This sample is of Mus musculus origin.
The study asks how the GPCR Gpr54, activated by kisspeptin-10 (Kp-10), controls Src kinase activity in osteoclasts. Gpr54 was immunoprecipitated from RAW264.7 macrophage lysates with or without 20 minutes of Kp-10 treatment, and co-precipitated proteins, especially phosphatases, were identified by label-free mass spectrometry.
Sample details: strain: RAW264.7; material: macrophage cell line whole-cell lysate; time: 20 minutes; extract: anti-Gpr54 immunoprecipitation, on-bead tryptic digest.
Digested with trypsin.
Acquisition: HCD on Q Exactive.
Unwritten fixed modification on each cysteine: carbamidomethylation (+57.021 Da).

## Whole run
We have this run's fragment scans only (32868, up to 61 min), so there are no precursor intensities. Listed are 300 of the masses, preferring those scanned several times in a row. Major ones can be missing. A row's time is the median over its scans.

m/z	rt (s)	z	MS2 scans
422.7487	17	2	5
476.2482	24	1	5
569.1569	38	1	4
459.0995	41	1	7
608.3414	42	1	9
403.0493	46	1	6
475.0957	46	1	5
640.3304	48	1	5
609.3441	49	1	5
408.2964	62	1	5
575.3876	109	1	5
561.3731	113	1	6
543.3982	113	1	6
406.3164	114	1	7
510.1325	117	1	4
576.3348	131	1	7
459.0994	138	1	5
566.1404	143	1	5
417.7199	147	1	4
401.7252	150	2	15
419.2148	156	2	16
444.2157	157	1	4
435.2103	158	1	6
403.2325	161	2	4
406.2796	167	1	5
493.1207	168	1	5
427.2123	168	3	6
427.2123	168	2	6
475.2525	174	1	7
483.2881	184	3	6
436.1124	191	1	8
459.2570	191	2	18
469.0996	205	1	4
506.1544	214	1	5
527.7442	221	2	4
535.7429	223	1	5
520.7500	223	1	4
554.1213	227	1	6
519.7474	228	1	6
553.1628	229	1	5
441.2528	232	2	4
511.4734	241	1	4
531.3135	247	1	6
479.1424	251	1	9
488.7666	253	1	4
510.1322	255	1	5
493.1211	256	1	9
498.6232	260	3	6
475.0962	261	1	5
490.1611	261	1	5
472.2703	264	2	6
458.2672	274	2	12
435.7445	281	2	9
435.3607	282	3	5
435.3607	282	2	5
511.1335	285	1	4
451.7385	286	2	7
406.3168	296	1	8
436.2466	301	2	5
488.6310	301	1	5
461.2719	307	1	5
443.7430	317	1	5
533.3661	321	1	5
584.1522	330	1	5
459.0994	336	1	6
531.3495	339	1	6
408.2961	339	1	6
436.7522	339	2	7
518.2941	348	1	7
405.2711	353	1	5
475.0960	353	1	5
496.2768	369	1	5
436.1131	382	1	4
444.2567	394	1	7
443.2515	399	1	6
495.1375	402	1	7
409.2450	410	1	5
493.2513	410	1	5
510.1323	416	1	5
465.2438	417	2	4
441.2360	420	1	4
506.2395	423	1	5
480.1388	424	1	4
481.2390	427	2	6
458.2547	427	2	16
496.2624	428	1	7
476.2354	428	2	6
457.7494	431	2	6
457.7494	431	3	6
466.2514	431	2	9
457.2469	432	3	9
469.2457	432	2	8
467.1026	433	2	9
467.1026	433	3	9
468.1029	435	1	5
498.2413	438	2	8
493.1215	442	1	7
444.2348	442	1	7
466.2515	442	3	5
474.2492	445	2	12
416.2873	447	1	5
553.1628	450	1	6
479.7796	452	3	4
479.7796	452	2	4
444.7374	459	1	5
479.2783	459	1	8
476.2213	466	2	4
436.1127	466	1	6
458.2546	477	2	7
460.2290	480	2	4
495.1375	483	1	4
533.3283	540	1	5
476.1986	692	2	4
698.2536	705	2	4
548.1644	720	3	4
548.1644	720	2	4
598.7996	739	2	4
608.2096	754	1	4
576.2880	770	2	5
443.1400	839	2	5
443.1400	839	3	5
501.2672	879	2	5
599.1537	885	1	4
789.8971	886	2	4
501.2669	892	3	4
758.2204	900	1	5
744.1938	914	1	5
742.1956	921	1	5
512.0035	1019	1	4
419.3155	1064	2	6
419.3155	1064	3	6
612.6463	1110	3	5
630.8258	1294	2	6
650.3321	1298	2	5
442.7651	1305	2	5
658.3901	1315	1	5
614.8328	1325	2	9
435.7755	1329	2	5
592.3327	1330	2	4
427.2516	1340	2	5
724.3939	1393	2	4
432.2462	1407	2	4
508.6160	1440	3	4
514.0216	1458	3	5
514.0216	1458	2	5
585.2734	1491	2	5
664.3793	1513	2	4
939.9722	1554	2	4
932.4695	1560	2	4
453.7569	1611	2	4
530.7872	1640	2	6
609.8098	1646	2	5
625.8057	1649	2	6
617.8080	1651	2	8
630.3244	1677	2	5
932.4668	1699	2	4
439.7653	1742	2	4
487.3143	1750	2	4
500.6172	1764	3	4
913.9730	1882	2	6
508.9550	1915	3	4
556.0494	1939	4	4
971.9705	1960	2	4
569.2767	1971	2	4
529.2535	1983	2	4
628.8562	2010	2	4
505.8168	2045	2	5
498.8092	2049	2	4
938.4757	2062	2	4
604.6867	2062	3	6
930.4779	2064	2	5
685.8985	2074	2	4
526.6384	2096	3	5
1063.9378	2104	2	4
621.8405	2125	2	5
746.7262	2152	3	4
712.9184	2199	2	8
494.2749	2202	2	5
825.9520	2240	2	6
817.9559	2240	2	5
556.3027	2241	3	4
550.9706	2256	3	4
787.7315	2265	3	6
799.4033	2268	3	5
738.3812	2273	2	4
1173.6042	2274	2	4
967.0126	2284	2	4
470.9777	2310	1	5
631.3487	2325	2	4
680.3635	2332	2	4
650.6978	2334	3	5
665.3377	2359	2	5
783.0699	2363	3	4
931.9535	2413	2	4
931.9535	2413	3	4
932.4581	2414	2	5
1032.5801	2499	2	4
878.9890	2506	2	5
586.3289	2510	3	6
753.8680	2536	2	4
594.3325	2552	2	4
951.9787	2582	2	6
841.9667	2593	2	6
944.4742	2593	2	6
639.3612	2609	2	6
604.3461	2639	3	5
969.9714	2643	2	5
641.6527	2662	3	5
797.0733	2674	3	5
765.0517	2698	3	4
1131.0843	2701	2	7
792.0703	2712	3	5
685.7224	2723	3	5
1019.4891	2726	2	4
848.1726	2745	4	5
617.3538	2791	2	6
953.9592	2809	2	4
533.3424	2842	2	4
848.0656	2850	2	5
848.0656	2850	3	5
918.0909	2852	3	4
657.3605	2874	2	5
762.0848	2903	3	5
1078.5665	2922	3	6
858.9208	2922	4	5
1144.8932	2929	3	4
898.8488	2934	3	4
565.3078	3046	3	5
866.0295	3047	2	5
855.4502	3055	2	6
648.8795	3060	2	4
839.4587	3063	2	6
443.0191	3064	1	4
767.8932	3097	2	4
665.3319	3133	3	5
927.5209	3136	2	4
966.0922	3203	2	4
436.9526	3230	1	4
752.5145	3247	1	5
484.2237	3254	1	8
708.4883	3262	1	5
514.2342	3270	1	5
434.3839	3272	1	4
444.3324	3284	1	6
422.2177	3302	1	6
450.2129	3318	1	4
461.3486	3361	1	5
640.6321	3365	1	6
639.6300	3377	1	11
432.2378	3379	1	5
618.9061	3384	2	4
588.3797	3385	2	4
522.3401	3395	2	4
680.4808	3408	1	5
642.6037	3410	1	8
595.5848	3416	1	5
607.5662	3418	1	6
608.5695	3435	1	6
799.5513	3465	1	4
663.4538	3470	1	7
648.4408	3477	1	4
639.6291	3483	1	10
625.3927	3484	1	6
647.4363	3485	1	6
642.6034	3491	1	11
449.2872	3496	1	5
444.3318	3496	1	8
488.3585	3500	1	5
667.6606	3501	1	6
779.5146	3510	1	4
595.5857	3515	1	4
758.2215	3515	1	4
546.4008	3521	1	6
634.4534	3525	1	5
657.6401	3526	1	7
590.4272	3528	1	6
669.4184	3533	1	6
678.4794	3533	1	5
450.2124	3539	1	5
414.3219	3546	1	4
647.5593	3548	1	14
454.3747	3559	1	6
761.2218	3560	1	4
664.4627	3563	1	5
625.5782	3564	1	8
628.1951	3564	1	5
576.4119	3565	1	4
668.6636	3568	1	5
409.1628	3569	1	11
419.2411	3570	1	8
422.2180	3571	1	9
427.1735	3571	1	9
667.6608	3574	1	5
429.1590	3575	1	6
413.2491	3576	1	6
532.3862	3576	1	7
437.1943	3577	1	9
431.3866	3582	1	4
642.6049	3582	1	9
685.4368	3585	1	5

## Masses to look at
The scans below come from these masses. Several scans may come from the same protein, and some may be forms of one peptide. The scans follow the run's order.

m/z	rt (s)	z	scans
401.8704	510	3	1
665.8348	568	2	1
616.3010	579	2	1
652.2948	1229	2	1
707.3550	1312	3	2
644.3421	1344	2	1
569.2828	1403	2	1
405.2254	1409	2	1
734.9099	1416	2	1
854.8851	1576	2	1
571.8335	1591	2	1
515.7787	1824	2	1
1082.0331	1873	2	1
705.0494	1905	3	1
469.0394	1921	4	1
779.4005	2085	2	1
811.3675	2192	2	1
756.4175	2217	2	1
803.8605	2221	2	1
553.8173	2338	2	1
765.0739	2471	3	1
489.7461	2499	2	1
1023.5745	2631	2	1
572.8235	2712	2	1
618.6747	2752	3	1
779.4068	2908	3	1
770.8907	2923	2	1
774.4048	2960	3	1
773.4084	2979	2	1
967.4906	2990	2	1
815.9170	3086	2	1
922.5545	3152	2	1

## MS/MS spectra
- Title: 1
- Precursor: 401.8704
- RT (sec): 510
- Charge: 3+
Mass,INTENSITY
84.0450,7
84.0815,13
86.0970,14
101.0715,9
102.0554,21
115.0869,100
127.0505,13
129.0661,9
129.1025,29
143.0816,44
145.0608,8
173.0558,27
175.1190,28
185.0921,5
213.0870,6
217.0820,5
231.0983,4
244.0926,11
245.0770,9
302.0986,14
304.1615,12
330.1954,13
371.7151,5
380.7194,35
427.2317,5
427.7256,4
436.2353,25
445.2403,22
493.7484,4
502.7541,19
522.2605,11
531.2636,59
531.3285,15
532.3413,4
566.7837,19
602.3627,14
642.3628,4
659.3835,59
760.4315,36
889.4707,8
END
Explained peaks: a2 at 115.0869; y6 at 659.3835; y10++ at 531.2636; b2 at 143.0816; y7 at 760.4315; y7++ at 380.7194; y1 at 175.1190; internal GD at 173.0558; y8-H2O++ at 436.2353; y8++ at 445.2403; imm E at 102.0554; y11++ at 566.7837; y9++ at 502.7541; y4 at 531.3285; internal GDE at 302.0986; y5 at 602.3627; imm K-NH3 at 84.0815; y6++ at 330.1954; y2 at 304.1615; y10-H2O++ at 522.2605; internal AGD at 244.0926; internal AG-CO at 101.0715; internal AG at 129.0661; internal DE at 245.0770; y8 at 889.4707; internal GD-CO at 145.0608; imm E-H2O at 84.0450; internal ET-H2O at 213.0870; internal DE-CO at 217.0820; y7-H2O++ at 371.7151; internal ET at 231.0983; y6-NH3 at 642.3628; y9-H2O++ at 493.7484
Match: AAGDETGAKVER - 99%

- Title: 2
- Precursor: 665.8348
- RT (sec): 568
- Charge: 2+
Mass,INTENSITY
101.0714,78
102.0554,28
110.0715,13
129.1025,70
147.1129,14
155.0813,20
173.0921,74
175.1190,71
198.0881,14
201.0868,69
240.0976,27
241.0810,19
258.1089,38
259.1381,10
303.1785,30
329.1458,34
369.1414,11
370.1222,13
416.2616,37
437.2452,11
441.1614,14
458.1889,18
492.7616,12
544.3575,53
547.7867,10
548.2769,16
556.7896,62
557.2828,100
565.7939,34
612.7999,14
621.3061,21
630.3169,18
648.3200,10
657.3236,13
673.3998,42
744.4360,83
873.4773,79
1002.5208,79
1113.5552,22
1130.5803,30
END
Explained peaks: y9-NH3++ at 557.2828; y6 at 744.4360; y7 at 873.4773; y8 at 1002.5208; imm Q at 101.0714; a2 at 173.0921; y1 at 175.1190; b2 at 201.0868; y9-H2O++ at 556.7896; y4 at 544.3575; y5 at 673.3998; internal EQ at 258.1089; y3 at 416.2616; b3 at 329.1458; y9++ at 565.7939; y9 at 1130.5803; y2 at 303.1785; imm E at 102.0554; internal EQ-H2O at 240.0976; y9-NH3 at 1113.5552; y10-H2O++ at 621.3061; y10++ at 630.3169; b4 at 458.1889; b4-NH3 at 441.1614; parent-NH3++ at 657.3236; y8-H2O++ at 492.7616; y7++ at 437.2452
Match: AEQEEAEKLQR - 99%

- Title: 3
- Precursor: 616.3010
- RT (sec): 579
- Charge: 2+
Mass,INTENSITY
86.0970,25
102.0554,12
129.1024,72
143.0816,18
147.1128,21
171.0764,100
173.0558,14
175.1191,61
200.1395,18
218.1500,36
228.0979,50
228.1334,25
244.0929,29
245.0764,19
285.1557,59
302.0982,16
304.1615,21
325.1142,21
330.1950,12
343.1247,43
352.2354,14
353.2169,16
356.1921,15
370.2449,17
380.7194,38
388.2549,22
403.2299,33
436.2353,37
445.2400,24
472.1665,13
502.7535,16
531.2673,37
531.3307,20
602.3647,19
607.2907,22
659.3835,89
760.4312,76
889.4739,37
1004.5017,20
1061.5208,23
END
Relative to scan 1, the neutral mass is about 28.00 Da heavier. Recurring here: scan 1's y6, y6++, y7, y7++, y8, y8++, y9++ and y10++. Shifted by that mass: that scan's b2 to 171.0764.
Explained peaks: b2 at 171.0764; y6 at 659.3835; y7 at 760.4312; y1 at 175.1191; b3 at 228.0979; b4 at 343.1247; y7++ at 380.7194; y8 at 889.4739; y8-H2O++ at 436.2353; y10++ at 531.2673; y3 at 403.2299; internal AGD at 244.0929; y8++ at 445.2400; y10 at 1061.5208; parent-H2O++ at 607.2907; y2 at 304.1615; b4-H2O at 325.1142; y9 at 1004.5017; internal DE at 245.0764; y5 at 602.3647; a2 at 143.0816; internal AK at 200.1395; y9++ at 502.7535; internal GDE at 302.0982; internal GD at 173.0558; b5 at 472.1665; imm E at 102.0554; y6++ at 330.1950
Match: [Formyl]-AAGDETGAKVER - 90%

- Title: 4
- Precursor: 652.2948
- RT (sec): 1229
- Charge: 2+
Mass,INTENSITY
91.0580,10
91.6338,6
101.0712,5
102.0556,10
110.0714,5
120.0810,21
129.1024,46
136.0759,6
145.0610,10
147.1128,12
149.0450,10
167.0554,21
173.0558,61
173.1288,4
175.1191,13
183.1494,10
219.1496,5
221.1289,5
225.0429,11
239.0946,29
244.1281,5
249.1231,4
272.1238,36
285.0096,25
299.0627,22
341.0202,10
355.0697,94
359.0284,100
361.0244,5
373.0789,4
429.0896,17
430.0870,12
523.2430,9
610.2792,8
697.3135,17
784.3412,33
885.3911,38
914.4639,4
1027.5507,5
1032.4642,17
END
Explained peaks: b1 at 173.0558; y9 at 885.3911; b2 at 272.1238; y8 at 784.3412; imm F at 120.0810; y7 at 697.3135; y10 at 1032.4642; y1 at 175.1191; imm E at 102.0556; a1 at 145.0610; y5 at 523.2430; y6 at 610.2792; a2 at 244.1281
Match: [Carbamyl]-EVFTSSSSSSSR - 90%

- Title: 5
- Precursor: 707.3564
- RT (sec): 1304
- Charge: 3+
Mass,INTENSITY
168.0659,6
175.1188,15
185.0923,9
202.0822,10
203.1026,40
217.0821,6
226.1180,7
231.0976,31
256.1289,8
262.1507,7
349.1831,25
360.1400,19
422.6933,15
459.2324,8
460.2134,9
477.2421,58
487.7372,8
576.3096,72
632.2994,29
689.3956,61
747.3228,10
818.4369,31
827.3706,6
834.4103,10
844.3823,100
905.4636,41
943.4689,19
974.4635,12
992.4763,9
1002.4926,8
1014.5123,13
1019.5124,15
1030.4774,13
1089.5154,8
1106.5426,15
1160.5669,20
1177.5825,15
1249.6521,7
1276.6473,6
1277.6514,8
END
Explained peaks: y5 at 576.3096; y6 at 689.3956; y4 at 477.2421; y8 at 905.4636; a2 at 203.1026; b2 at 231.0976; y7 at 818.4369; y3 at 349.1831; b3 at 360.1400; b8 at 943.4689; y10 at 1106.5426; y1 at 175.1188; y9 at 1019.5124; y11 at 1177.5825; b9 at 1014.5123; internal SN at 202.0822; y4-NH3 at 460.2134; y12 13C at 1277.6514; y9-NH3 at 1002.4926; y10-NH3 at 1089.5154; y4-H2O at 459.2324; y2 at 262.1507; internal SE at 217.0821; y12 at 1276.6473; b7-NH3 at 827.3706
Match: TEELNKEVASNSELVQSSR - 99%

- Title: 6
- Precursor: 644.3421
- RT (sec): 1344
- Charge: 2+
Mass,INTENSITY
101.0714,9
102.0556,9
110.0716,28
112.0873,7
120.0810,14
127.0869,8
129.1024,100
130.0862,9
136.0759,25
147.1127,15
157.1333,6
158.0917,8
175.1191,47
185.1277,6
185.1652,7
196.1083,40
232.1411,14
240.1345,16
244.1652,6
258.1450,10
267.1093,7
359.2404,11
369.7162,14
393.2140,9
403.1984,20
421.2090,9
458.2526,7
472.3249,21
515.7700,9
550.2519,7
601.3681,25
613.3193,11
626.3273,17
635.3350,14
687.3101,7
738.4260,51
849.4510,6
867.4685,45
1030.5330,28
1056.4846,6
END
Explained peaks: y6 at 738.4260; y1 at 175.1191; y7 at 867.4685; y8 at 1030.5330; imm H at 110.0716; imm Y at 136.0759; y5 at 601.3681; y4 at 472.3249; b3-H2O at 403.1984; b2-H2O at 240.1345; parent-H2O++ at 635.3350; y6++ at 369.7162; y3 at 359.2404; b2 at 258.1450; a3 at 393.2140; y8++ at 515.7700; a1 at 102.0556; b3 at 421.2090; y1-NH3 at 158.0917; internal EH at 267.1093; imm R-NH3 at 112.0873; b5 at 687.3101; b4 at 550.2519; internal LA-CO at 157.1333; internal LA at 185.1277; y7-H2O at 849.4510
Match: [Formyl]-TKYEHELALR - 90%

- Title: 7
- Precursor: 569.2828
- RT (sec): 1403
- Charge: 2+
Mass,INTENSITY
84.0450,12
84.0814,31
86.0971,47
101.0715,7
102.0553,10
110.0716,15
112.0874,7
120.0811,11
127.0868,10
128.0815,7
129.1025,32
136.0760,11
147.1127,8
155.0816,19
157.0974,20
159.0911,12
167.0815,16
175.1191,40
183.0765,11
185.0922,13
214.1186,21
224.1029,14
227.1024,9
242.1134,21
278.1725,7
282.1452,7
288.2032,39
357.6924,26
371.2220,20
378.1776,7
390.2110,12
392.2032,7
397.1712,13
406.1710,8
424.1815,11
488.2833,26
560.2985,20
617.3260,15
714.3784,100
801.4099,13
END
Explained peaks: y6 at 714.3784; imm L/I at 86.0971; y1 at 175.1191; y2 at 288.2032; y6++ at 357.6924; y4 at 488.2833; internal GPS at 242.1134; internal PS-CO at 157.0974; a2 at 155.0816; internal PS-H2O at 167.0815; y5 at 617.3260; internal GPS-H2O at 224.1029; y7 at 801.4099; internal PS at 185.0922; a1 at 84.0450; b5 at 424.1815; b2 at 183.0765; imm E at 102.0553; internal PE at 227.1024; b5-H2O at 406.1710; imm Q at 101.0715; internal PSP at 282.1452; y7-H2O++ at 392.2032; imm R-NH3 at 112.0874
Match: [Gln->pyro-Glu]-QAGPSPEAELR - 99%

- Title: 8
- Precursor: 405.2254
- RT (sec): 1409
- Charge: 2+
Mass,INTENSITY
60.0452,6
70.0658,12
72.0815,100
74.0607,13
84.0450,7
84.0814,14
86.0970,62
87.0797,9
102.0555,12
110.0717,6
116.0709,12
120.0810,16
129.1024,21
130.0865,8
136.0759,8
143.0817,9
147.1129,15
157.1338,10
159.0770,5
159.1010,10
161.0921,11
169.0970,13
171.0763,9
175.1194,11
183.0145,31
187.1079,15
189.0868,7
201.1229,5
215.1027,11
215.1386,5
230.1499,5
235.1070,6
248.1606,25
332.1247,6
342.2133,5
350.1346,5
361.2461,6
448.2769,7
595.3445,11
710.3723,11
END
Explained peaks: imm V at 72.0815; imm L/I at 86.0970; y2 at 248.1606; y1-H2O at 129.1024; imm F at 120.0810; y1 at 147.1129; a2 at 187.1079; imm K-NH3 at 84.0814; imm T at 74.0607; y5 at 595.3445; y6 at 710.3723; b2 at 215.1027; y1-NH3 at 130.0865; y4 at 448.2769; imm S at 60.0452; internal DFS-H2O at 332.1247; internal FS at 235.1070; y3 at 361.2461; internal DFS at 350.1346; y2-H2O at 230.1499; internal SI at 201.1229; internal IT at 215.1386
Match: VDFSITK - 99%

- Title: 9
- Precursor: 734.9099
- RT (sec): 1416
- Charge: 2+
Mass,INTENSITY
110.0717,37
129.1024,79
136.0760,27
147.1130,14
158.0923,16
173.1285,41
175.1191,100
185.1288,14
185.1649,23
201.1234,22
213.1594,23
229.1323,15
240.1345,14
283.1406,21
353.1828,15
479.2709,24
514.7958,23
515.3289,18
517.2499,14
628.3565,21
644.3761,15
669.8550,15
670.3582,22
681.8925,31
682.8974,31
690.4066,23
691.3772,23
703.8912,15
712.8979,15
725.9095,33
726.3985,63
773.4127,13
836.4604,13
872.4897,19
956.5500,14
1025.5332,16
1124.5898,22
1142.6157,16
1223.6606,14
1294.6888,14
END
Explained peaks: y1 at 175.1191; parent-NH3++ at 726.3985; parent-H2O++ at 725.9095; y9++ at 514.7958; y12-NH3++ 13C at 670.3582; b10 at 1124.5898; y8 at 872.4897; y5 at 515.3289; y1-NH3 at 158.0923; b9 at 1025.5332; y2-NH3 at 229.1323; y6 at 644.3761; y12-NH3++ at 669.8550; b11 at 1223.6606; b12 at 1294.6888; y7 at 773.4127
Match: LPTERVEEAVVAR - 99%

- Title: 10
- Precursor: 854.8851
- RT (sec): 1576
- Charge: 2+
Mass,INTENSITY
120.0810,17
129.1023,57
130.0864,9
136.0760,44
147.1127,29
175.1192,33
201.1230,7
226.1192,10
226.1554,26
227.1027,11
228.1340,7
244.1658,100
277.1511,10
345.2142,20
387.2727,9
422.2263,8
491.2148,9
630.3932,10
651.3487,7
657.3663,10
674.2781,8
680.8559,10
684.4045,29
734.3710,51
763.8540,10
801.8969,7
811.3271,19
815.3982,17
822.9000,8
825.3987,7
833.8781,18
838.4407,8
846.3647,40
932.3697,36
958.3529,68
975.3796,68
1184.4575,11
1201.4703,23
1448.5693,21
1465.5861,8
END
Explained peaks: y2 at 244.1658; b7 at 975.3796; b7-NH3 at 958.3529; y1-H2O at 129.1023; y6 at 734.3710; imm Y at 136.0760; parent-NH3++ at 846.3647; y1 at 147.1127; y2-H2O at 226.1554; b9 at 1201.4703; b11-NH3 at 1448.5693; y3 at 345.2142; internal PE at 227.1027; b9-NH3 at 1184.4575; internal PEYT at 491.2148; y1-NH3 at 130.0864; b11 at 1465.5861; b5 at 674.2781
Match: [Carbamyl]-SREEEWDPEYTPK - 55%

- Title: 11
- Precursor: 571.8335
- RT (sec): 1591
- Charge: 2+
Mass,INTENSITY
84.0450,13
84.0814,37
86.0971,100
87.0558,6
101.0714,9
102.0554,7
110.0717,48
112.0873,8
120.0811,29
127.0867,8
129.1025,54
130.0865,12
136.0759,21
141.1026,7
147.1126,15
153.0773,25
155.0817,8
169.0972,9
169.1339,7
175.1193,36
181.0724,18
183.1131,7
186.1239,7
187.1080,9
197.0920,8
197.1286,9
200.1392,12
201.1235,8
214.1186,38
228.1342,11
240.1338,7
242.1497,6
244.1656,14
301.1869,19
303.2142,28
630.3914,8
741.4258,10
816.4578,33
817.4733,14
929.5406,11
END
Explained peaks: imm L/I at 86.0971; b2 at 214.1186; imm K-NH3 at 84.0814; y1 at 175.1193; y7 at 816.4578; y2 at 303.2142; imm E-H2O at 84.0450; y8 at 929.5406; y6-H2O at 741.4258; imm R-NH3 at 112.0873; y5 at 630.3914; b2-NH3 at 197.0920; a2 at 186.1239; imm E at 102.0554; imm N at 87.0558
Match: VNIGEVLDKR - 99%

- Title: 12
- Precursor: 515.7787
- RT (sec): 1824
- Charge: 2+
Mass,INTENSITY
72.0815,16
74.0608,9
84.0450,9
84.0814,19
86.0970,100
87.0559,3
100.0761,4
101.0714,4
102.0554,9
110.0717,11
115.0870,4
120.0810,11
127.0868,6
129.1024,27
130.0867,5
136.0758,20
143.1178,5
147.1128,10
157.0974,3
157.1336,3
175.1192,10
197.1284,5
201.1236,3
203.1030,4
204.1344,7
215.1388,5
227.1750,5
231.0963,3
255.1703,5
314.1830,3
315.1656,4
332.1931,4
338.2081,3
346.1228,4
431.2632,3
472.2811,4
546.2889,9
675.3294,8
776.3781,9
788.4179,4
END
Explained peaks: imm L/I at 86.0970; y1-H2O at 129.1024; imm K-NH3 at 84.0814; imm V at 72.0815; y1 at 147.1128; y7 at 776.3781; imm E-H2O at 84.0450; imm E at 102.0554; imm T at 74.0608; y5 at 546.2889; y6 at 675.3294; y2 at 204.1344; y1-NH3 at 130.0867; internal IT at 215.1388; b2 at 255.1703; a2 at 227.1750; internal IT-H2O at 197.1284; internal TED at 346.1228; y3 at 332.1931; imm Q at 101.0714; y3-NH3 at 315.1656; internal TE-CO at 203.1030; y4 at 431.2632; internal TE at 231.0963; b3-H2O at 338.2081; y3-H2O at 314.1830
Match: [Formyl]-LITEDVQGK - 85%

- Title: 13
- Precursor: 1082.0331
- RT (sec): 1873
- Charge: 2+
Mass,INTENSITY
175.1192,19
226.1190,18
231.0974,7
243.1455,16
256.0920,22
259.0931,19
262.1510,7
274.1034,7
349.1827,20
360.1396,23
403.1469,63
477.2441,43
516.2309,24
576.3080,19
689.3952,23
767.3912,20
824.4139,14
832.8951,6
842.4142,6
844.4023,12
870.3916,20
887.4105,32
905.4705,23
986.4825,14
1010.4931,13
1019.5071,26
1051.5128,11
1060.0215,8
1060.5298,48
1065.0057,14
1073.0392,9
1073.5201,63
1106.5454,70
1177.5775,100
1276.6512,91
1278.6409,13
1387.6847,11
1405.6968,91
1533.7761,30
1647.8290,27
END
Against scan 5, this peptide measures about 43.00 Da heavier. Recurring here: scan 5's y4, y5, y6, y8, y9, y10, y11 and y12. Shifted by that mass: that scan's b2 to 274.1034, b3 to 403.1469, b8 to 986.4825.
Explained peaks: y11 at 1177.5775; y13 at 1405.6968; y12 at 1276.6512; y10 at 1106.5454; b3 at 403.1469; parent-NH3++ at 1073.5201; y4 at 477.2441; b7 at 887.4105; y14 at 1533.7761; y15 at 1647.8290; y9 at 1019.5071; b4 at 516.2309; y8 at 905.4705; y6 at 689.3952; b2-H2O at 256.0920; b7-NH3 at 870.3916; y14++ at 767.3912; y3 at 349.1827; internal EE at 259.0931; y1 at 175.1192; y5 at 576.3080; internal NK at 243.1455; b8 at 986.4825; y15++ at 824.4139; y13-H2O at 1387.6847; internal EE-CO at 231.0974; y2 at 262.1510; b2 at 274.1034
Match: [Carbamyl]-TEELNKEVASNSELVQSSR - 90%

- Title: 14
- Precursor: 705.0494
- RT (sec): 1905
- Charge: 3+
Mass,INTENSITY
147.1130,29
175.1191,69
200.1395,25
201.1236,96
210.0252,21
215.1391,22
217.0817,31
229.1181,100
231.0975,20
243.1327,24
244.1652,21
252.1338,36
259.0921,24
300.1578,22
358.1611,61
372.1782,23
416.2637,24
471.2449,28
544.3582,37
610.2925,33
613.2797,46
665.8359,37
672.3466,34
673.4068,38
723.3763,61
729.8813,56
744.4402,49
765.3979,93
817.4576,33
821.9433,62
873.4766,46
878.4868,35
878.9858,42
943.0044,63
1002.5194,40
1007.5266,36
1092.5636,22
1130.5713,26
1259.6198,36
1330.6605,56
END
Against scan 2, this peptide measures about 782.47 Da heavier. Recurring here: that scan's y1, y3, y4, y5, y6, y7, y8 and y9.
Explained peaks: b2 at 229.1181; a2 at 201.1236; y13++ at 765.3979; y1 at 175.1191; y16++ at 943.0044; y14++ at 821.9433; b3 at 358.1611; y12++ at 729.8813; y11 at 1330.6605; y6 at 744.4402; y7 at 873.4766; y15++ 13C at 878.9858; y8 at 1002.5194; y5 at 673.4068; y4 at 544.3582; y11++ at 665.8359; y10 at 1259.6198; y17++ at 1007.5266; y15++ at 878.4868; b4 at 471.2449; y9 at 1130.5713; internal AK at 200.1395; y3 at 416.2637; internal EE at 259.0921; internal EL at 243.1327; internal EEL at 372.1782; internal EL-CO at 215.1391; internal EE-CO at 231.0975
Match: VEELLAKAEQEEAEKLQR - 99%

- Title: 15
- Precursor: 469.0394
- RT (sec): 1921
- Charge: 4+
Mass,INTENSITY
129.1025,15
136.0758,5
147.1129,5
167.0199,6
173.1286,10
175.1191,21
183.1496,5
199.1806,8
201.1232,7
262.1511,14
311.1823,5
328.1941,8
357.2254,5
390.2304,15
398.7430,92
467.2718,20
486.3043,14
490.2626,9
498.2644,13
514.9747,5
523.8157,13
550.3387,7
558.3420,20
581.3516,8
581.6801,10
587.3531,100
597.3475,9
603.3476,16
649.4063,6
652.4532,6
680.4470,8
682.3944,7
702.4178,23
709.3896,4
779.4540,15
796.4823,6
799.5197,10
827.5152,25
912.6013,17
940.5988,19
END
Explained peaks: y15+++ at 587.3531; y7++ at 398.7430; b7 at 827.5152; y12++ at 702.4178; y1 at 175.1191; y14+++ at 558.3420; y8++ at 467.2718; b8 at 940.5988; a8 at 912.6013; y7-NH3 at 779.4540; y7-NH3++ at 390.2304; y4 at 486.3043; y9++ at 523.8157; a2 at 173.1286; a7 at 799.5197; y10++ at 597.3475; b6 at 680.4470; b5-NH3 at 550.3387; y6-NH3 at 682.3944; b2 at 201.1232; a6 at 652.4532; y7 at 796.4823; internal SLR at 357.2254; internal PGR at 311.1823
Match: LSLRPIFLHPGRPLTR - 99%

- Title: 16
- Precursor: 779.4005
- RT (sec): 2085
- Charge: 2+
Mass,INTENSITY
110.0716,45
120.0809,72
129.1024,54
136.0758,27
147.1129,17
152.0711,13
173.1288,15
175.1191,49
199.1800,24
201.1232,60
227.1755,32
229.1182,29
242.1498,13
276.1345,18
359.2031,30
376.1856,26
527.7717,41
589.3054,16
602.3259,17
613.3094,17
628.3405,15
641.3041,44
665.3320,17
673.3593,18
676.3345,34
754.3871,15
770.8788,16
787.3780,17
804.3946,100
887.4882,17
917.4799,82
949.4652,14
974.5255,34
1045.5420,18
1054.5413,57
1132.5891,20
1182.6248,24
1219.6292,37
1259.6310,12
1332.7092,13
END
Explained peaks: y7 at 804.3946; y8 at 917.4799; imm F at 120.0809; a2 at 201.1232; y9 at 1054.5413; y1 at 175.1191; imm H at 110.0716; b5 at 641.3041; y9++ at 527.7717; y6 at 676.3345; b2 at 229.1182; b3 at 376.1856; internal FQ at 276.1345; y11++ at 665.3320; a5 at 613.3094; y5 at 589.3054; parent-NH3++ at 770.8788; b6 at 754.3871; internal IQ at 242.1498
Match: [Formyl]-SIFQHIQSAQSQR - 80% or S[Formyl]IFQHIQSAQSQR - 5%

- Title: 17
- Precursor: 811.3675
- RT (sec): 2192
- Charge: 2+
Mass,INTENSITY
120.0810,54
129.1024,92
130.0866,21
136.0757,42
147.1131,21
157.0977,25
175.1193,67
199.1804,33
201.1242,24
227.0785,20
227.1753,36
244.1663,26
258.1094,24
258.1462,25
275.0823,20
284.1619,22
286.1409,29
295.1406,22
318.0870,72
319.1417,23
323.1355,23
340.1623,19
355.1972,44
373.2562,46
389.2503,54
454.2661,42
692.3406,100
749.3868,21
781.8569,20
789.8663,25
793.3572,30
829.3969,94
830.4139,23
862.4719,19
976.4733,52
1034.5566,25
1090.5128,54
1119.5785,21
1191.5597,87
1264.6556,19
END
Explained peaks: y6 at 692.3406; y7 at 829.3969; y10 at 1191.5597; b2 at 318.0870; y1 at 175.1193; imm F at 120.0810; y9 at 1090.5128; y3 at 389.2503; y8 at 976.4733
Match: [Carbamyl]-NCLTNFHGMDLTR - 85%

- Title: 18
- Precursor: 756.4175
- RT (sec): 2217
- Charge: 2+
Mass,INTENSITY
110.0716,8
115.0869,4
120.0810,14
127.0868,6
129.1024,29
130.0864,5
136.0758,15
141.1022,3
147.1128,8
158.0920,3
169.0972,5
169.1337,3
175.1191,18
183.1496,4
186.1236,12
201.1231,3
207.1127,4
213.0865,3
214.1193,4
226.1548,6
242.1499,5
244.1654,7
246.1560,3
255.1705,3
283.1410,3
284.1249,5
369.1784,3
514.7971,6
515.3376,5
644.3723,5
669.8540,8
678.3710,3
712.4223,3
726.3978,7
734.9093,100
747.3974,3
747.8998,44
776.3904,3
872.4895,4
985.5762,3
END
Against scan 9, the neutral mass is about 43.02 Da heavier. Recurring here: that scan's y1, y5, y6, y8 and y9++.
Explained peaks: parent-NH3++ at 747.8998; a1 at 129.1024; y1 at 175.1191; y12-NH3++ at 669.8540; a2 at 226.1548; y9++ at 514.7971; y5 at 515.3376; y6 at 644.3723; y8 at 872.4895; y12++ at 678.3710; y1-NH3 at 158.0920; y2 at 246.1560; parent-H2O++ at 747.3974
Match: [Carbamyl]-LPTERVEEAVVAR - 90%

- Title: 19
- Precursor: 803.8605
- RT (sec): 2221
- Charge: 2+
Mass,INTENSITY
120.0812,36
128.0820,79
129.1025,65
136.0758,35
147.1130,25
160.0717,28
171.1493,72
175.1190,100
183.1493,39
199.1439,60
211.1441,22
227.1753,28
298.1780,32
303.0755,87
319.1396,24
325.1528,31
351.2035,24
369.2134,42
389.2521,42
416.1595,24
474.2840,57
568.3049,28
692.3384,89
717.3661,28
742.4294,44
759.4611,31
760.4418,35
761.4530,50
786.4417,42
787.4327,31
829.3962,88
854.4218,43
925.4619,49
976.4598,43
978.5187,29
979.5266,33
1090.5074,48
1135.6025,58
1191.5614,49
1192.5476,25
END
Against scan 17, this peptide measures about 15.01 Da lighter. Shared peaks include scan 17's y1, y3, y6, y7, y8, y9 and y10. Moved by the same mass: scan 17's b2 to 303.0755.
Explained peaks: y1 at 175.1190; y6 at 692.3384; y7 at 829.3962; b2 at 303.0755; y10 at 1191.5614; y9 at 1090.5074; y8 at 976.4598; y3 at 389.2521; imm F at 120.0812; b3 at 416.1595
Match: [Formyl]-NCLTNFHGMDLTR - 90%

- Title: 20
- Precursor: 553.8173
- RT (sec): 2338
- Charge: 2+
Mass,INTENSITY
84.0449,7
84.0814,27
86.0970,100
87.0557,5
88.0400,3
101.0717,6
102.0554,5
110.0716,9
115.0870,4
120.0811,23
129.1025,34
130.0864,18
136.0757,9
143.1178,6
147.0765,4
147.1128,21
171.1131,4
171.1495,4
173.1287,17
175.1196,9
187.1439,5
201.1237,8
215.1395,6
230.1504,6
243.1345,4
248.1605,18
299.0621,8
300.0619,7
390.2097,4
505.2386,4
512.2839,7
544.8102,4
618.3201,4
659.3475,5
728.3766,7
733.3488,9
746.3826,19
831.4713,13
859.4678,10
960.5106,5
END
Compared with scan 8, this peptide measures about 297.18 Da heavier. Shared peaks include that scan's y1 and y2. Shifted by that mass: scan 8's b2 to 512.2839 (b4 here).
Explained peaks: imm L/I at 86.0970; y1-H2O at 129.1025; imm K-NH3 at 84.0814; imm F at 120.0811; y1 at 147.1128; b6 at 746.3826; y2 at 248.1605; y1-NH3 at 130.0864; internal SI-CO at 173.1287; a7 at 831.4713; b7 at 859.4678; internal SI at 201.1237; b4 at 512.2839; b6-H2O at 728.3766; y2-H2O at 230.1504; internal IT at 215.1395; b8 at 960.5106; b5 at 659.3475; internal IT-CO at 187.1439; parent-H2O++ at 544.8102; imm D at 88.0400
Match: [Formyl]-IRVDFSITK - 75%

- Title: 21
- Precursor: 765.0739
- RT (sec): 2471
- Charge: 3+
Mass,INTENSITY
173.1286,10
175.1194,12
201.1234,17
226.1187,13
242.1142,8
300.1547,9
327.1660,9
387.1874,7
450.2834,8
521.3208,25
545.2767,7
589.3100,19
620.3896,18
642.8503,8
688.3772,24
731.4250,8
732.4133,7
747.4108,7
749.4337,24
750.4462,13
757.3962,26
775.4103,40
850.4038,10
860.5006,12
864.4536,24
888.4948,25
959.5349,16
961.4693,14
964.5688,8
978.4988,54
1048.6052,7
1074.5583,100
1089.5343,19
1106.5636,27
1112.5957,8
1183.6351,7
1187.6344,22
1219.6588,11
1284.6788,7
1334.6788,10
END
Explained peaks: b10 at 1074.5583; y8 at 978.4988; b7 at 775.4103; y9 at 1106.5636; b7-H2O at 757.3962; y4 at 521.3208; b8 at 888.4948; y6 at 749.4337; y7 at 864.4536; b6 at 688.3772; b11 at 1187.6344; b5 at 589.3100; y9-NH3 at 1089.5343; y5 at 620.3896; internal SL at 201.1234; b9 at 959.5349; y8-NH3 at 961.4693; a8 at 860.5006; y10 at 1219.6588; y11 at 1334.6788; internal SL-CO at 173.1286; internal LAD at 300.1547; y3 at 450.2834; y6-H2O at 731.4250; internal SLAD at 387.1874; y6-NH3 at 732.4133; a7 at 747.4108; y9-NH3++ at 545.2767
Match: GRVFEVSLADLQNDEVAFRK - 99%

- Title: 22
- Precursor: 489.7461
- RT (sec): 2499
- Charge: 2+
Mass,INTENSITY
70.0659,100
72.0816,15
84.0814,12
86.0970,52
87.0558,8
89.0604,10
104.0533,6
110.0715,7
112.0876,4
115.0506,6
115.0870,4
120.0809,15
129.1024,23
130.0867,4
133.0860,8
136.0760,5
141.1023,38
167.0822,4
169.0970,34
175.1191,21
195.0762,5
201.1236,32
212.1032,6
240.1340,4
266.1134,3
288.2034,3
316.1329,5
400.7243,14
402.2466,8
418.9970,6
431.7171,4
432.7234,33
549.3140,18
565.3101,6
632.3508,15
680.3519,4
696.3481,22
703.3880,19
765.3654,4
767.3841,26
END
Explained peaks: imm P at 70.0659; imm L/I at 86.0970; internal PA-CO at 141.1023; internal PA at 169.0970; y7++ at 432.7234; y6 at 767.3841; y5 at 696.3481; y1 at 175.1191; y6-CH4SO at 703.3880; y4 at 549.3140; imm F at 120.0809; y5-CH4SO at 632.3508; y7-CH4SO++ at 400.7243; y3 at 402.2466; a1 at 87.0558; b1 at 115.0506; b2 at 212.1032; imm M at 104.0533; internal PAM[Oxidation] at 316.1329; imm R-NH3 at 112.0876; y2 at 288.2034
Match: [Carbamyl]-APAM[Oxidation]FNIR - 85%

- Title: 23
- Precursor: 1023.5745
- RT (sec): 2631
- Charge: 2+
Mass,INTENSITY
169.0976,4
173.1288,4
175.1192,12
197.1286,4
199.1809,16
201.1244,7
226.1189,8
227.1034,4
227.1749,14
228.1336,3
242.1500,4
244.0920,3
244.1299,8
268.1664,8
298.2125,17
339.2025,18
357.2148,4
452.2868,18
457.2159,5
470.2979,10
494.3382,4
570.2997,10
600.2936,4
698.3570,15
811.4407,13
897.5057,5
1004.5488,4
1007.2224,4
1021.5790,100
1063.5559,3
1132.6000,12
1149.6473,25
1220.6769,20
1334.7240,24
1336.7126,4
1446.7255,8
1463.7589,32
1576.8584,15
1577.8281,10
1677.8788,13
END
Explained peaks: y9 at 1021.5790; y13 at 1463.7589; y10 at 1149.6473; y12 at 1334.7240; y11 at 1220.6769; internal QPI at 339.2025; b5-H2O at 452.2868; b3 at 298.2125; a2 at 199.1809; y6 at 698.3570; y14 at 1576.8584; b2 at 227.1749; y15 at 1677.8788; y7 at 811.4407; y1 at 175.1192; y5 at 570.2997; b5 at 470.2979; internal AAT at 244.1299; internal QP at 226.1189; y13-NH3 at 1446.7255; y4 at 457.2159; b9 at 897.5057; y9-NH3 at 1004.5488; internal LQ at 242.1500; internal IAAT at 357.2148; internal EN at 244.0920
Match: IIAATIENAQPILQID[Dehydrated]NAR - 85%

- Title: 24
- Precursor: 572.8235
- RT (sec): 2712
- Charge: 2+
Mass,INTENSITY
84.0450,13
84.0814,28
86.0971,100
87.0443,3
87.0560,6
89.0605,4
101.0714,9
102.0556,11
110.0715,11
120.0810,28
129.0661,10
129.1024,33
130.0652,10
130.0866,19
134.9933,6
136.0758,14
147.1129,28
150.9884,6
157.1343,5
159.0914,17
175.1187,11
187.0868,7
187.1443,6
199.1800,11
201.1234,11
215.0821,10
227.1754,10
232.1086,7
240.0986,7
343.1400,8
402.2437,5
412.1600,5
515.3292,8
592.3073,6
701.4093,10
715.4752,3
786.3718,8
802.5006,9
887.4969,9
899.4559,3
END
Explained peaks: imm L/I at 86.0971; y1-H2O at 129.1024; y1 at 147.1129; imm K-NH3 at 84.0814; y1-NH3 at 130.0866; imm W at 159.0914; imm Q-NH3 at 84.0450; internal SL at 201.1234; b1 at 215.0821; imm Q at 101.0714; y7 at 802.5006; b2 at 343.1400; b6 at 786.3718; a1 at 187.0868; b3-H2O at 412.1600; b7 at 899.4559; y6 at 715.4752
Match: [Formyl]-WQSLKDLVK - 90%

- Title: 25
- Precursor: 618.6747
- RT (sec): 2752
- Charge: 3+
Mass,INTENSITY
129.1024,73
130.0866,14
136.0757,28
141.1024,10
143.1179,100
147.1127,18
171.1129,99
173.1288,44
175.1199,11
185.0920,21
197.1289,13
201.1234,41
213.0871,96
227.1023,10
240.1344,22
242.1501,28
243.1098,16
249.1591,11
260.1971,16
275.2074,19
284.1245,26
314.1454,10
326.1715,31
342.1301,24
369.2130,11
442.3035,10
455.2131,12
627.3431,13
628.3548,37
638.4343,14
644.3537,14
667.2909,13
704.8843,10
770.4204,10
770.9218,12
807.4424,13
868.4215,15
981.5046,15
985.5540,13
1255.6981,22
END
Explained peaks: a2 at 173.1288; b2 at 201.1234; y2 at 260.1971; y8 at 985.5540; b6 at 627.3431; y13++ 13C at 770.9218; y13++ at 770.4204; y12-NH3++ at 704.8843
Match: ISINQALQHAFIQEKI via the M+1 peak - 20% or ISINQALQ[Deamidated]HAFIQEKI - 20% or ISIN[Deamidated]QALQHAFIQEKI - 5%

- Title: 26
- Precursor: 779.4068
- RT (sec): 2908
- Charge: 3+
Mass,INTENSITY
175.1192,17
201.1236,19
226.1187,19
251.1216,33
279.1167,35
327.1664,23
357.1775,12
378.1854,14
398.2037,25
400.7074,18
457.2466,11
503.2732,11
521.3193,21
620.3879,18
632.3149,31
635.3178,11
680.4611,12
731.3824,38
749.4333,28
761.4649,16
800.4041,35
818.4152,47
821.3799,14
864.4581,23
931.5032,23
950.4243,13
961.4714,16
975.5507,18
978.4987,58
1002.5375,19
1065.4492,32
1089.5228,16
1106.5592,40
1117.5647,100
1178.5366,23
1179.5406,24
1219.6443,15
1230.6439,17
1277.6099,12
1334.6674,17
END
Against scan 21, the neutral mass is about 43.00 Da heavier. Recurring here: that scan's y4, y5, y6, y7, y8, y9, y10 and y11. Moved by the same mass: that scan's b5 to 632.3149, b6 to 731.3824, b7 to 818.4152, b8 to 931.5032, b9 to 1002.5375.
Explained peaks: b10 at 1117.5647; y8 at 978.4987; b7 at 818.4152; y9 at 1106.5592; b6 at 731.3824; b7-H2O at 800.4041; b5 at 632.3149; y6 at 749.4333; y7 at 864.4581; b8 at 931.5032; y4 at 521.3193; internal SL at 201.1236; b9 at 1002.5375; y5 at 620.3879; b7-H2O++ at 400.7074; y11 at 1334.6674; b11 at 1230.6439; y9-NH3 at 1089.5228; y8-NH3 at 961.4714; y10 at 1219.6443; internal DLQ at 357.1775; b8-H2O++ at 457.2466; b4 at 503.2732
Match: [Carbamyl]-GRVFEVSLADLQNDEVAFRK - 80%

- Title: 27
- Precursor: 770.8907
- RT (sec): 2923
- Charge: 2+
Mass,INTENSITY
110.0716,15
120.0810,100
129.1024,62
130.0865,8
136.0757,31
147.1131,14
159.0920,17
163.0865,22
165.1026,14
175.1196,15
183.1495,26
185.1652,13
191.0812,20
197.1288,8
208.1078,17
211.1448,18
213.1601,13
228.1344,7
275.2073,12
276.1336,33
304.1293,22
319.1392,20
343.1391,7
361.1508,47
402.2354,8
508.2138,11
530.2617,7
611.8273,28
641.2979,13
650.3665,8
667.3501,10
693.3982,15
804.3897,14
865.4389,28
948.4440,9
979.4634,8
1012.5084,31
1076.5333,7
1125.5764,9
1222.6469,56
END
Explained peaks: imm F at 120.0810; y1-H2O at 129.1024; y11 at 1222.6469; y9 at 1012.5084; y8 at 865.4389; y11++ at 611.8273; internal PL-CO at 183.1495; a1 at 163.0865; b2 at 319.1392; b1 at 191.0812; internal PL at 211.1448; y6 at 693.3982; y1 at 147.1131; y2 at 275.2073; y1-NH3 at 130.0865; internal PLFGD at 530.2617
Match: [Carbamyl]-FQPLFGDFAAEKK - 85%

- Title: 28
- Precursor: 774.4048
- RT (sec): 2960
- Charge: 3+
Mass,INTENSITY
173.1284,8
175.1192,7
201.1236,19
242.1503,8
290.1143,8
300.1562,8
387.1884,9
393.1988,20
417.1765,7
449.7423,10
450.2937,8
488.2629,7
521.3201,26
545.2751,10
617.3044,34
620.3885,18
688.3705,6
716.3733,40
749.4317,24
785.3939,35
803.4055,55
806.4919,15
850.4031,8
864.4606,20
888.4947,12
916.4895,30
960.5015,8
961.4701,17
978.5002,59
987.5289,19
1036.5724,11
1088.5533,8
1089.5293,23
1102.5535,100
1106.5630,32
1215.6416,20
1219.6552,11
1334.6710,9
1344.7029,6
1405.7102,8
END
Relative to scan 21, the neutral mass is about 27.99 Da heavier. Recurring here: scan 21's y4, y5, y6, y7, y8, y9, y10 and y11. Moved by the same mass: that scan's b5 to 617.3044, b6 to 716.3733, b7 to 803.4055, b8 to 916.4895, b9 to 987.5289.
Explained peaks: b10 at 1102.5535; y8 at 978.5002; b7 at 803.4055; b6 at 716.3733; b7-H2O at 785.3939; b5 at 617.3044; y9 at 1106.5630; b8 at 916.4895; y4 at 521.3201; y6 at 749.4317; y9-NH3 at 1089.5293; y7 at 864.4606; b7-H2O++ at 393.1988; b11 at 1215.6416; b9 at 987.5289; internal SL at 201.1236; y5 at 620.3885; y8-NH3 at 961.4701; a8 at 888.4947; y10 at 1219.6552; y9-NH3++ at 545.2751; b8-H2O++ at 449.7423; y11 at 1334.6710; internal SLAD at 387.1884; y12 at 1405.7102; internal LAD at 300.1562; internal SL-CO at 173.1284; y9-H2O at 1088.5533; internal LQ at 242.1503; b4 at 488.2629
Match: [Formyl]-GRVFEVSLADLQNDEVAFRK - 85%

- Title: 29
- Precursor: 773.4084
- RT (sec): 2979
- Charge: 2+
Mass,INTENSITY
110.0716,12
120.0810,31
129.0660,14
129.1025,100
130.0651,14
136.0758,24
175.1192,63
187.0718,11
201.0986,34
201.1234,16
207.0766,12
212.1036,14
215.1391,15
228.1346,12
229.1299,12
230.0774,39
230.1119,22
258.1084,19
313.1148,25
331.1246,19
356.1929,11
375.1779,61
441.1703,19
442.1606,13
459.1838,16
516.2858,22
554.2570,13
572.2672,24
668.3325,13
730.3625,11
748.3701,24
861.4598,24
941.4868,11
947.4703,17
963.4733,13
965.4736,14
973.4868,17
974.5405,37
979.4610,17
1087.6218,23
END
Explained peaks: y1 at 175.1192; y2-H2O at 375.1779; b2 at 230.0774; y7 at 974.5405; b3-H2O at 313.1148; b5 at 572.2672; y5 at 748.3701; y6 at 861.4598; y8 at 1087.6218; b3 at 331.1246; b4-H2O at 441.1703; b4 at 459.1838; b4-NH3 at 442.1606; b5-H2O at 554.2570; b6-NH3 at 668.3325; internal INQ at 356.1929
Match: DNTQLLINQLW[Dioxidation]R - 85%

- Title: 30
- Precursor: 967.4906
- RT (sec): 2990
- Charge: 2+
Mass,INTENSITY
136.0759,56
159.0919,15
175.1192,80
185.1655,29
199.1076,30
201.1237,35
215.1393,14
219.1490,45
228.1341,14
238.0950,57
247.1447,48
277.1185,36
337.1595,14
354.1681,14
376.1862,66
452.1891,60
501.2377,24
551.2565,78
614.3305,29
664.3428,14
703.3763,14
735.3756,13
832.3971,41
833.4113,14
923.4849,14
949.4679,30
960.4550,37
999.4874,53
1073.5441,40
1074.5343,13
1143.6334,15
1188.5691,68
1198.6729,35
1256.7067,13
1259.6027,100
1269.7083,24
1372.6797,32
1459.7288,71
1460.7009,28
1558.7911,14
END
Explained peaks: y11 at 1259.6027; y1 at 175.1192; y13 at 1459.7288; y10 at 1188.5691; b3 at 376.1862; b2 at 247.1447; a2 at 219.1490; y7 at 832.3971; y9 at 1073.5441; y8 at 960.4550; internal FE at 277.1185; internal SL at 201.1237; y12 at 1372.6797; y14 at 1558.7911
Match: VFEVSLADLQND[Dehydrated]EVAFR - 75% or VFEVSLADLQNDE[Dehydrated]VAFR - 10%

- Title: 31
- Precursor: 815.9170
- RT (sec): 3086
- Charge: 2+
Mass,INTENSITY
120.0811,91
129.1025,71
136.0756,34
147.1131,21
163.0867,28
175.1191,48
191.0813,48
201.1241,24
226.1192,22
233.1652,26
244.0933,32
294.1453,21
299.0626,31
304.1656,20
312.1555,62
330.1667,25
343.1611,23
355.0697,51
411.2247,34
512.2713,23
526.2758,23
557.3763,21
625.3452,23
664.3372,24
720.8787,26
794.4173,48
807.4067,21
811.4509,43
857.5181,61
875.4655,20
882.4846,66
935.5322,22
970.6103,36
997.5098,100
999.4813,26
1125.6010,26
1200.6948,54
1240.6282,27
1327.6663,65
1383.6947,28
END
Explained peaks: y9 at 997.5098; imm F at 120.0811; y8 at 882.4846; y12 at 1327.6663; y7-NH3 at 794.4173; b1 at 191.0813; y1 at 175.1191; y7 at 811.4509; a1 at 163.0867; y11 at 1240.6282; y13++ at 720.8787; y10 at 1125.6010; internal IS at 201.1241; y12++ at 664.3372; y4 at 526.2758; y5 at 625.3452; parent-NH3++ at 807.4067; b2 at 304.1656
Match: [Carbamyl]-FISDKDASVVGFFR - 90%

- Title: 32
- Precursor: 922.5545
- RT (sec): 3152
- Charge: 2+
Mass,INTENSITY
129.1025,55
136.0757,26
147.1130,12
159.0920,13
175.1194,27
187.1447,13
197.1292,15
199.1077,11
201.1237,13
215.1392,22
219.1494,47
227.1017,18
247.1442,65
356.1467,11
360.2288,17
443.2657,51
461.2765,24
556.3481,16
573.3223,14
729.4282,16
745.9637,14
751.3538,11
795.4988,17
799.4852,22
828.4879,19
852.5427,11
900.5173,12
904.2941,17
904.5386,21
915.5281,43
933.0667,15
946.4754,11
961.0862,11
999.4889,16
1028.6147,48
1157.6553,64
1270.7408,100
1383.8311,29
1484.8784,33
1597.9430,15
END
Explained peaks: y11 at 1270.7408; b2 at 247.1442; y10 at 1157.6553; y1-H2O at 129.1025; b4-H2O at 443.2657; y9 at 1028.6147; a2 at 219.1494; y8 at 915.5281; y13 at 1484.8784; y12 at 1383.8311; b4 at 461.2765; internal LT at 215.1392; y14++ at 799.4852; y7 at 828.4879; b3 at 360.2288; b5-H2O at 556.3481; y6 at 729.4282; y14 at 1597.9430; internal LT-H2O at 197.1292; y5 at 573.3223; internal LT-CO at 187.1447; internal LS at 201.1237; y1 at 147.1130
Match: FVLTILELSVRPSELK - 99%

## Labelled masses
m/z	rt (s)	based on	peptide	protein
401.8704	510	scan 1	AAGDETGAKVER	Rps3a
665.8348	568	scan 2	AEQEEAEKLQR	Rrs1
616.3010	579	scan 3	[Formyl]-AAGDETGAKVER	Rps3a
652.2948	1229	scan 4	[Carbamyl]-EVFTSSSSSSSR	KRT16 of Homo sapiens (or a close relative), a contaminant
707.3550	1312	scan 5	TEELNKEVASNSELVQSSR	KRT16 of Homo sapiens (or a close relative), a contaminant
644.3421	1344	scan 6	[Formyl]-TKYEHELALR	KRT16 of Homo sapiens (or a close relative), a contaminant
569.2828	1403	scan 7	[Gln->pyro-Glu]-QAGPSPEAELR	Rrs1
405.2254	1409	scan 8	VDFSITK	Tra2b
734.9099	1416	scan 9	LPTERVEEAVVAR	Rrs1
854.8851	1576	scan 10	[Carbamyl]-SREEEWDPEYTPK (uncertain)	Thrap3, if the peptide is right
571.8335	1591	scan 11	VNIGEVLDKR	Prp4k
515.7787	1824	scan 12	[Formyl]-LITEDVQGK	Rps3a
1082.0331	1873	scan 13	[Carbamyl]-TEELNKEVASNSELVQSSR	KRT16 of Homo sapiens (or a close relative), a contaminant
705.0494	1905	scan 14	VEELLAKAEQEEAEKLQR	Rrs1
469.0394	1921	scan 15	LSLRPIFLHPGRPLTR	Pdcd11
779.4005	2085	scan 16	[Formyl]-SIFQHIQSAQSQR (site uncertain)	Thrap3
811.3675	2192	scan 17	[Carbamyl]-NCLTNFHGMDLTR	Rps3a
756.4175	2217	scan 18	[Carbamyl]-LPTERVEEAVVAR	Rrs1
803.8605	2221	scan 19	[Formyl]-NCLTNFHGMDLTR	Rps3a
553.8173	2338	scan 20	[Formyl]-IRVDFSITK (uncertain)	Tra2b, if the peptide is right
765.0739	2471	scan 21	GRVFEVSLADLQNDEVAFRK	Rps3a
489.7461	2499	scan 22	[Carbamyl]-APAM[Oxidation]FNIR	Rps3a
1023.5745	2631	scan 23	IIAATIENAQPILQID[Dehydrated]NAR	KRT16 of Homo sapiens (or a close relative), a contaminant
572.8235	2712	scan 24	[Formyl]-WQSLKDLVK	Hnrnpm
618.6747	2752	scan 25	ISINQALQHAFIQEKI via the M+1 peak (only a guess)	Prp4k, if the peptide is right
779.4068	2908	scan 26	[Carbamyl]-GRVFEVSLADLQNDEVAFRK (uncertain)	Rps3a, if the peptide is right
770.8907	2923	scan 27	[Carbamyl]-FQPLFGDFAAEKK	Rrs1
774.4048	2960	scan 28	[Formyl]-GRVFEVSLADLQNDEVAFRK	Rps3a
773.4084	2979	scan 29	DNTQLLINQLW[Dioxidation]R	Rrs1
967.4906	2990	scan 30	VFEVSLADLQND[Dehydrated]EVAFR (site uncertain)	Rps3a
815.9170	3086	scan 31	[Carbamyl]-FISDKDASVVGFFR	Pdia3
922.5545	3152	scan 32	FVLTILELSVRPSELK	Pdcd11

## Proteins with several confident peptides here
- Scans 1, 3, 12, 17, 19, 21, 22, 28 and 30: 6 peptides of Small ribosomal subunit protein eS1 (Rps3a, P97351). These scans cover residues 35-42, 64-83, 86-107 and 241-252 of its 264 residues. Scan 26 may belong here too.
- Scans 2, 7, 9, 14, 18, 27 and 29: 6 peptides of Ribosome biogenesis regulatory protein homolog (Rrs1, Q9CYH6). These scans cover residues 6-23, 52-62, 67-91 and 254-266 of its 365 residues.
- Scans 4, 5, 6, 13 and 23: 4 peptides of Keratin, type I cytoskeletal 16 (KRT16, P08779, Homo sapiens), a common contaminant. These scans cover residues 178-196, 204-213, 312-330 and 442-453 of its 473 residues.
- Scans 15 and 32: 2 peptides of Protein RRP5 homolog (Pdcd11, Q6NS46). These scans cover residues 343-358 and 1122-1137 of its 1862 residues.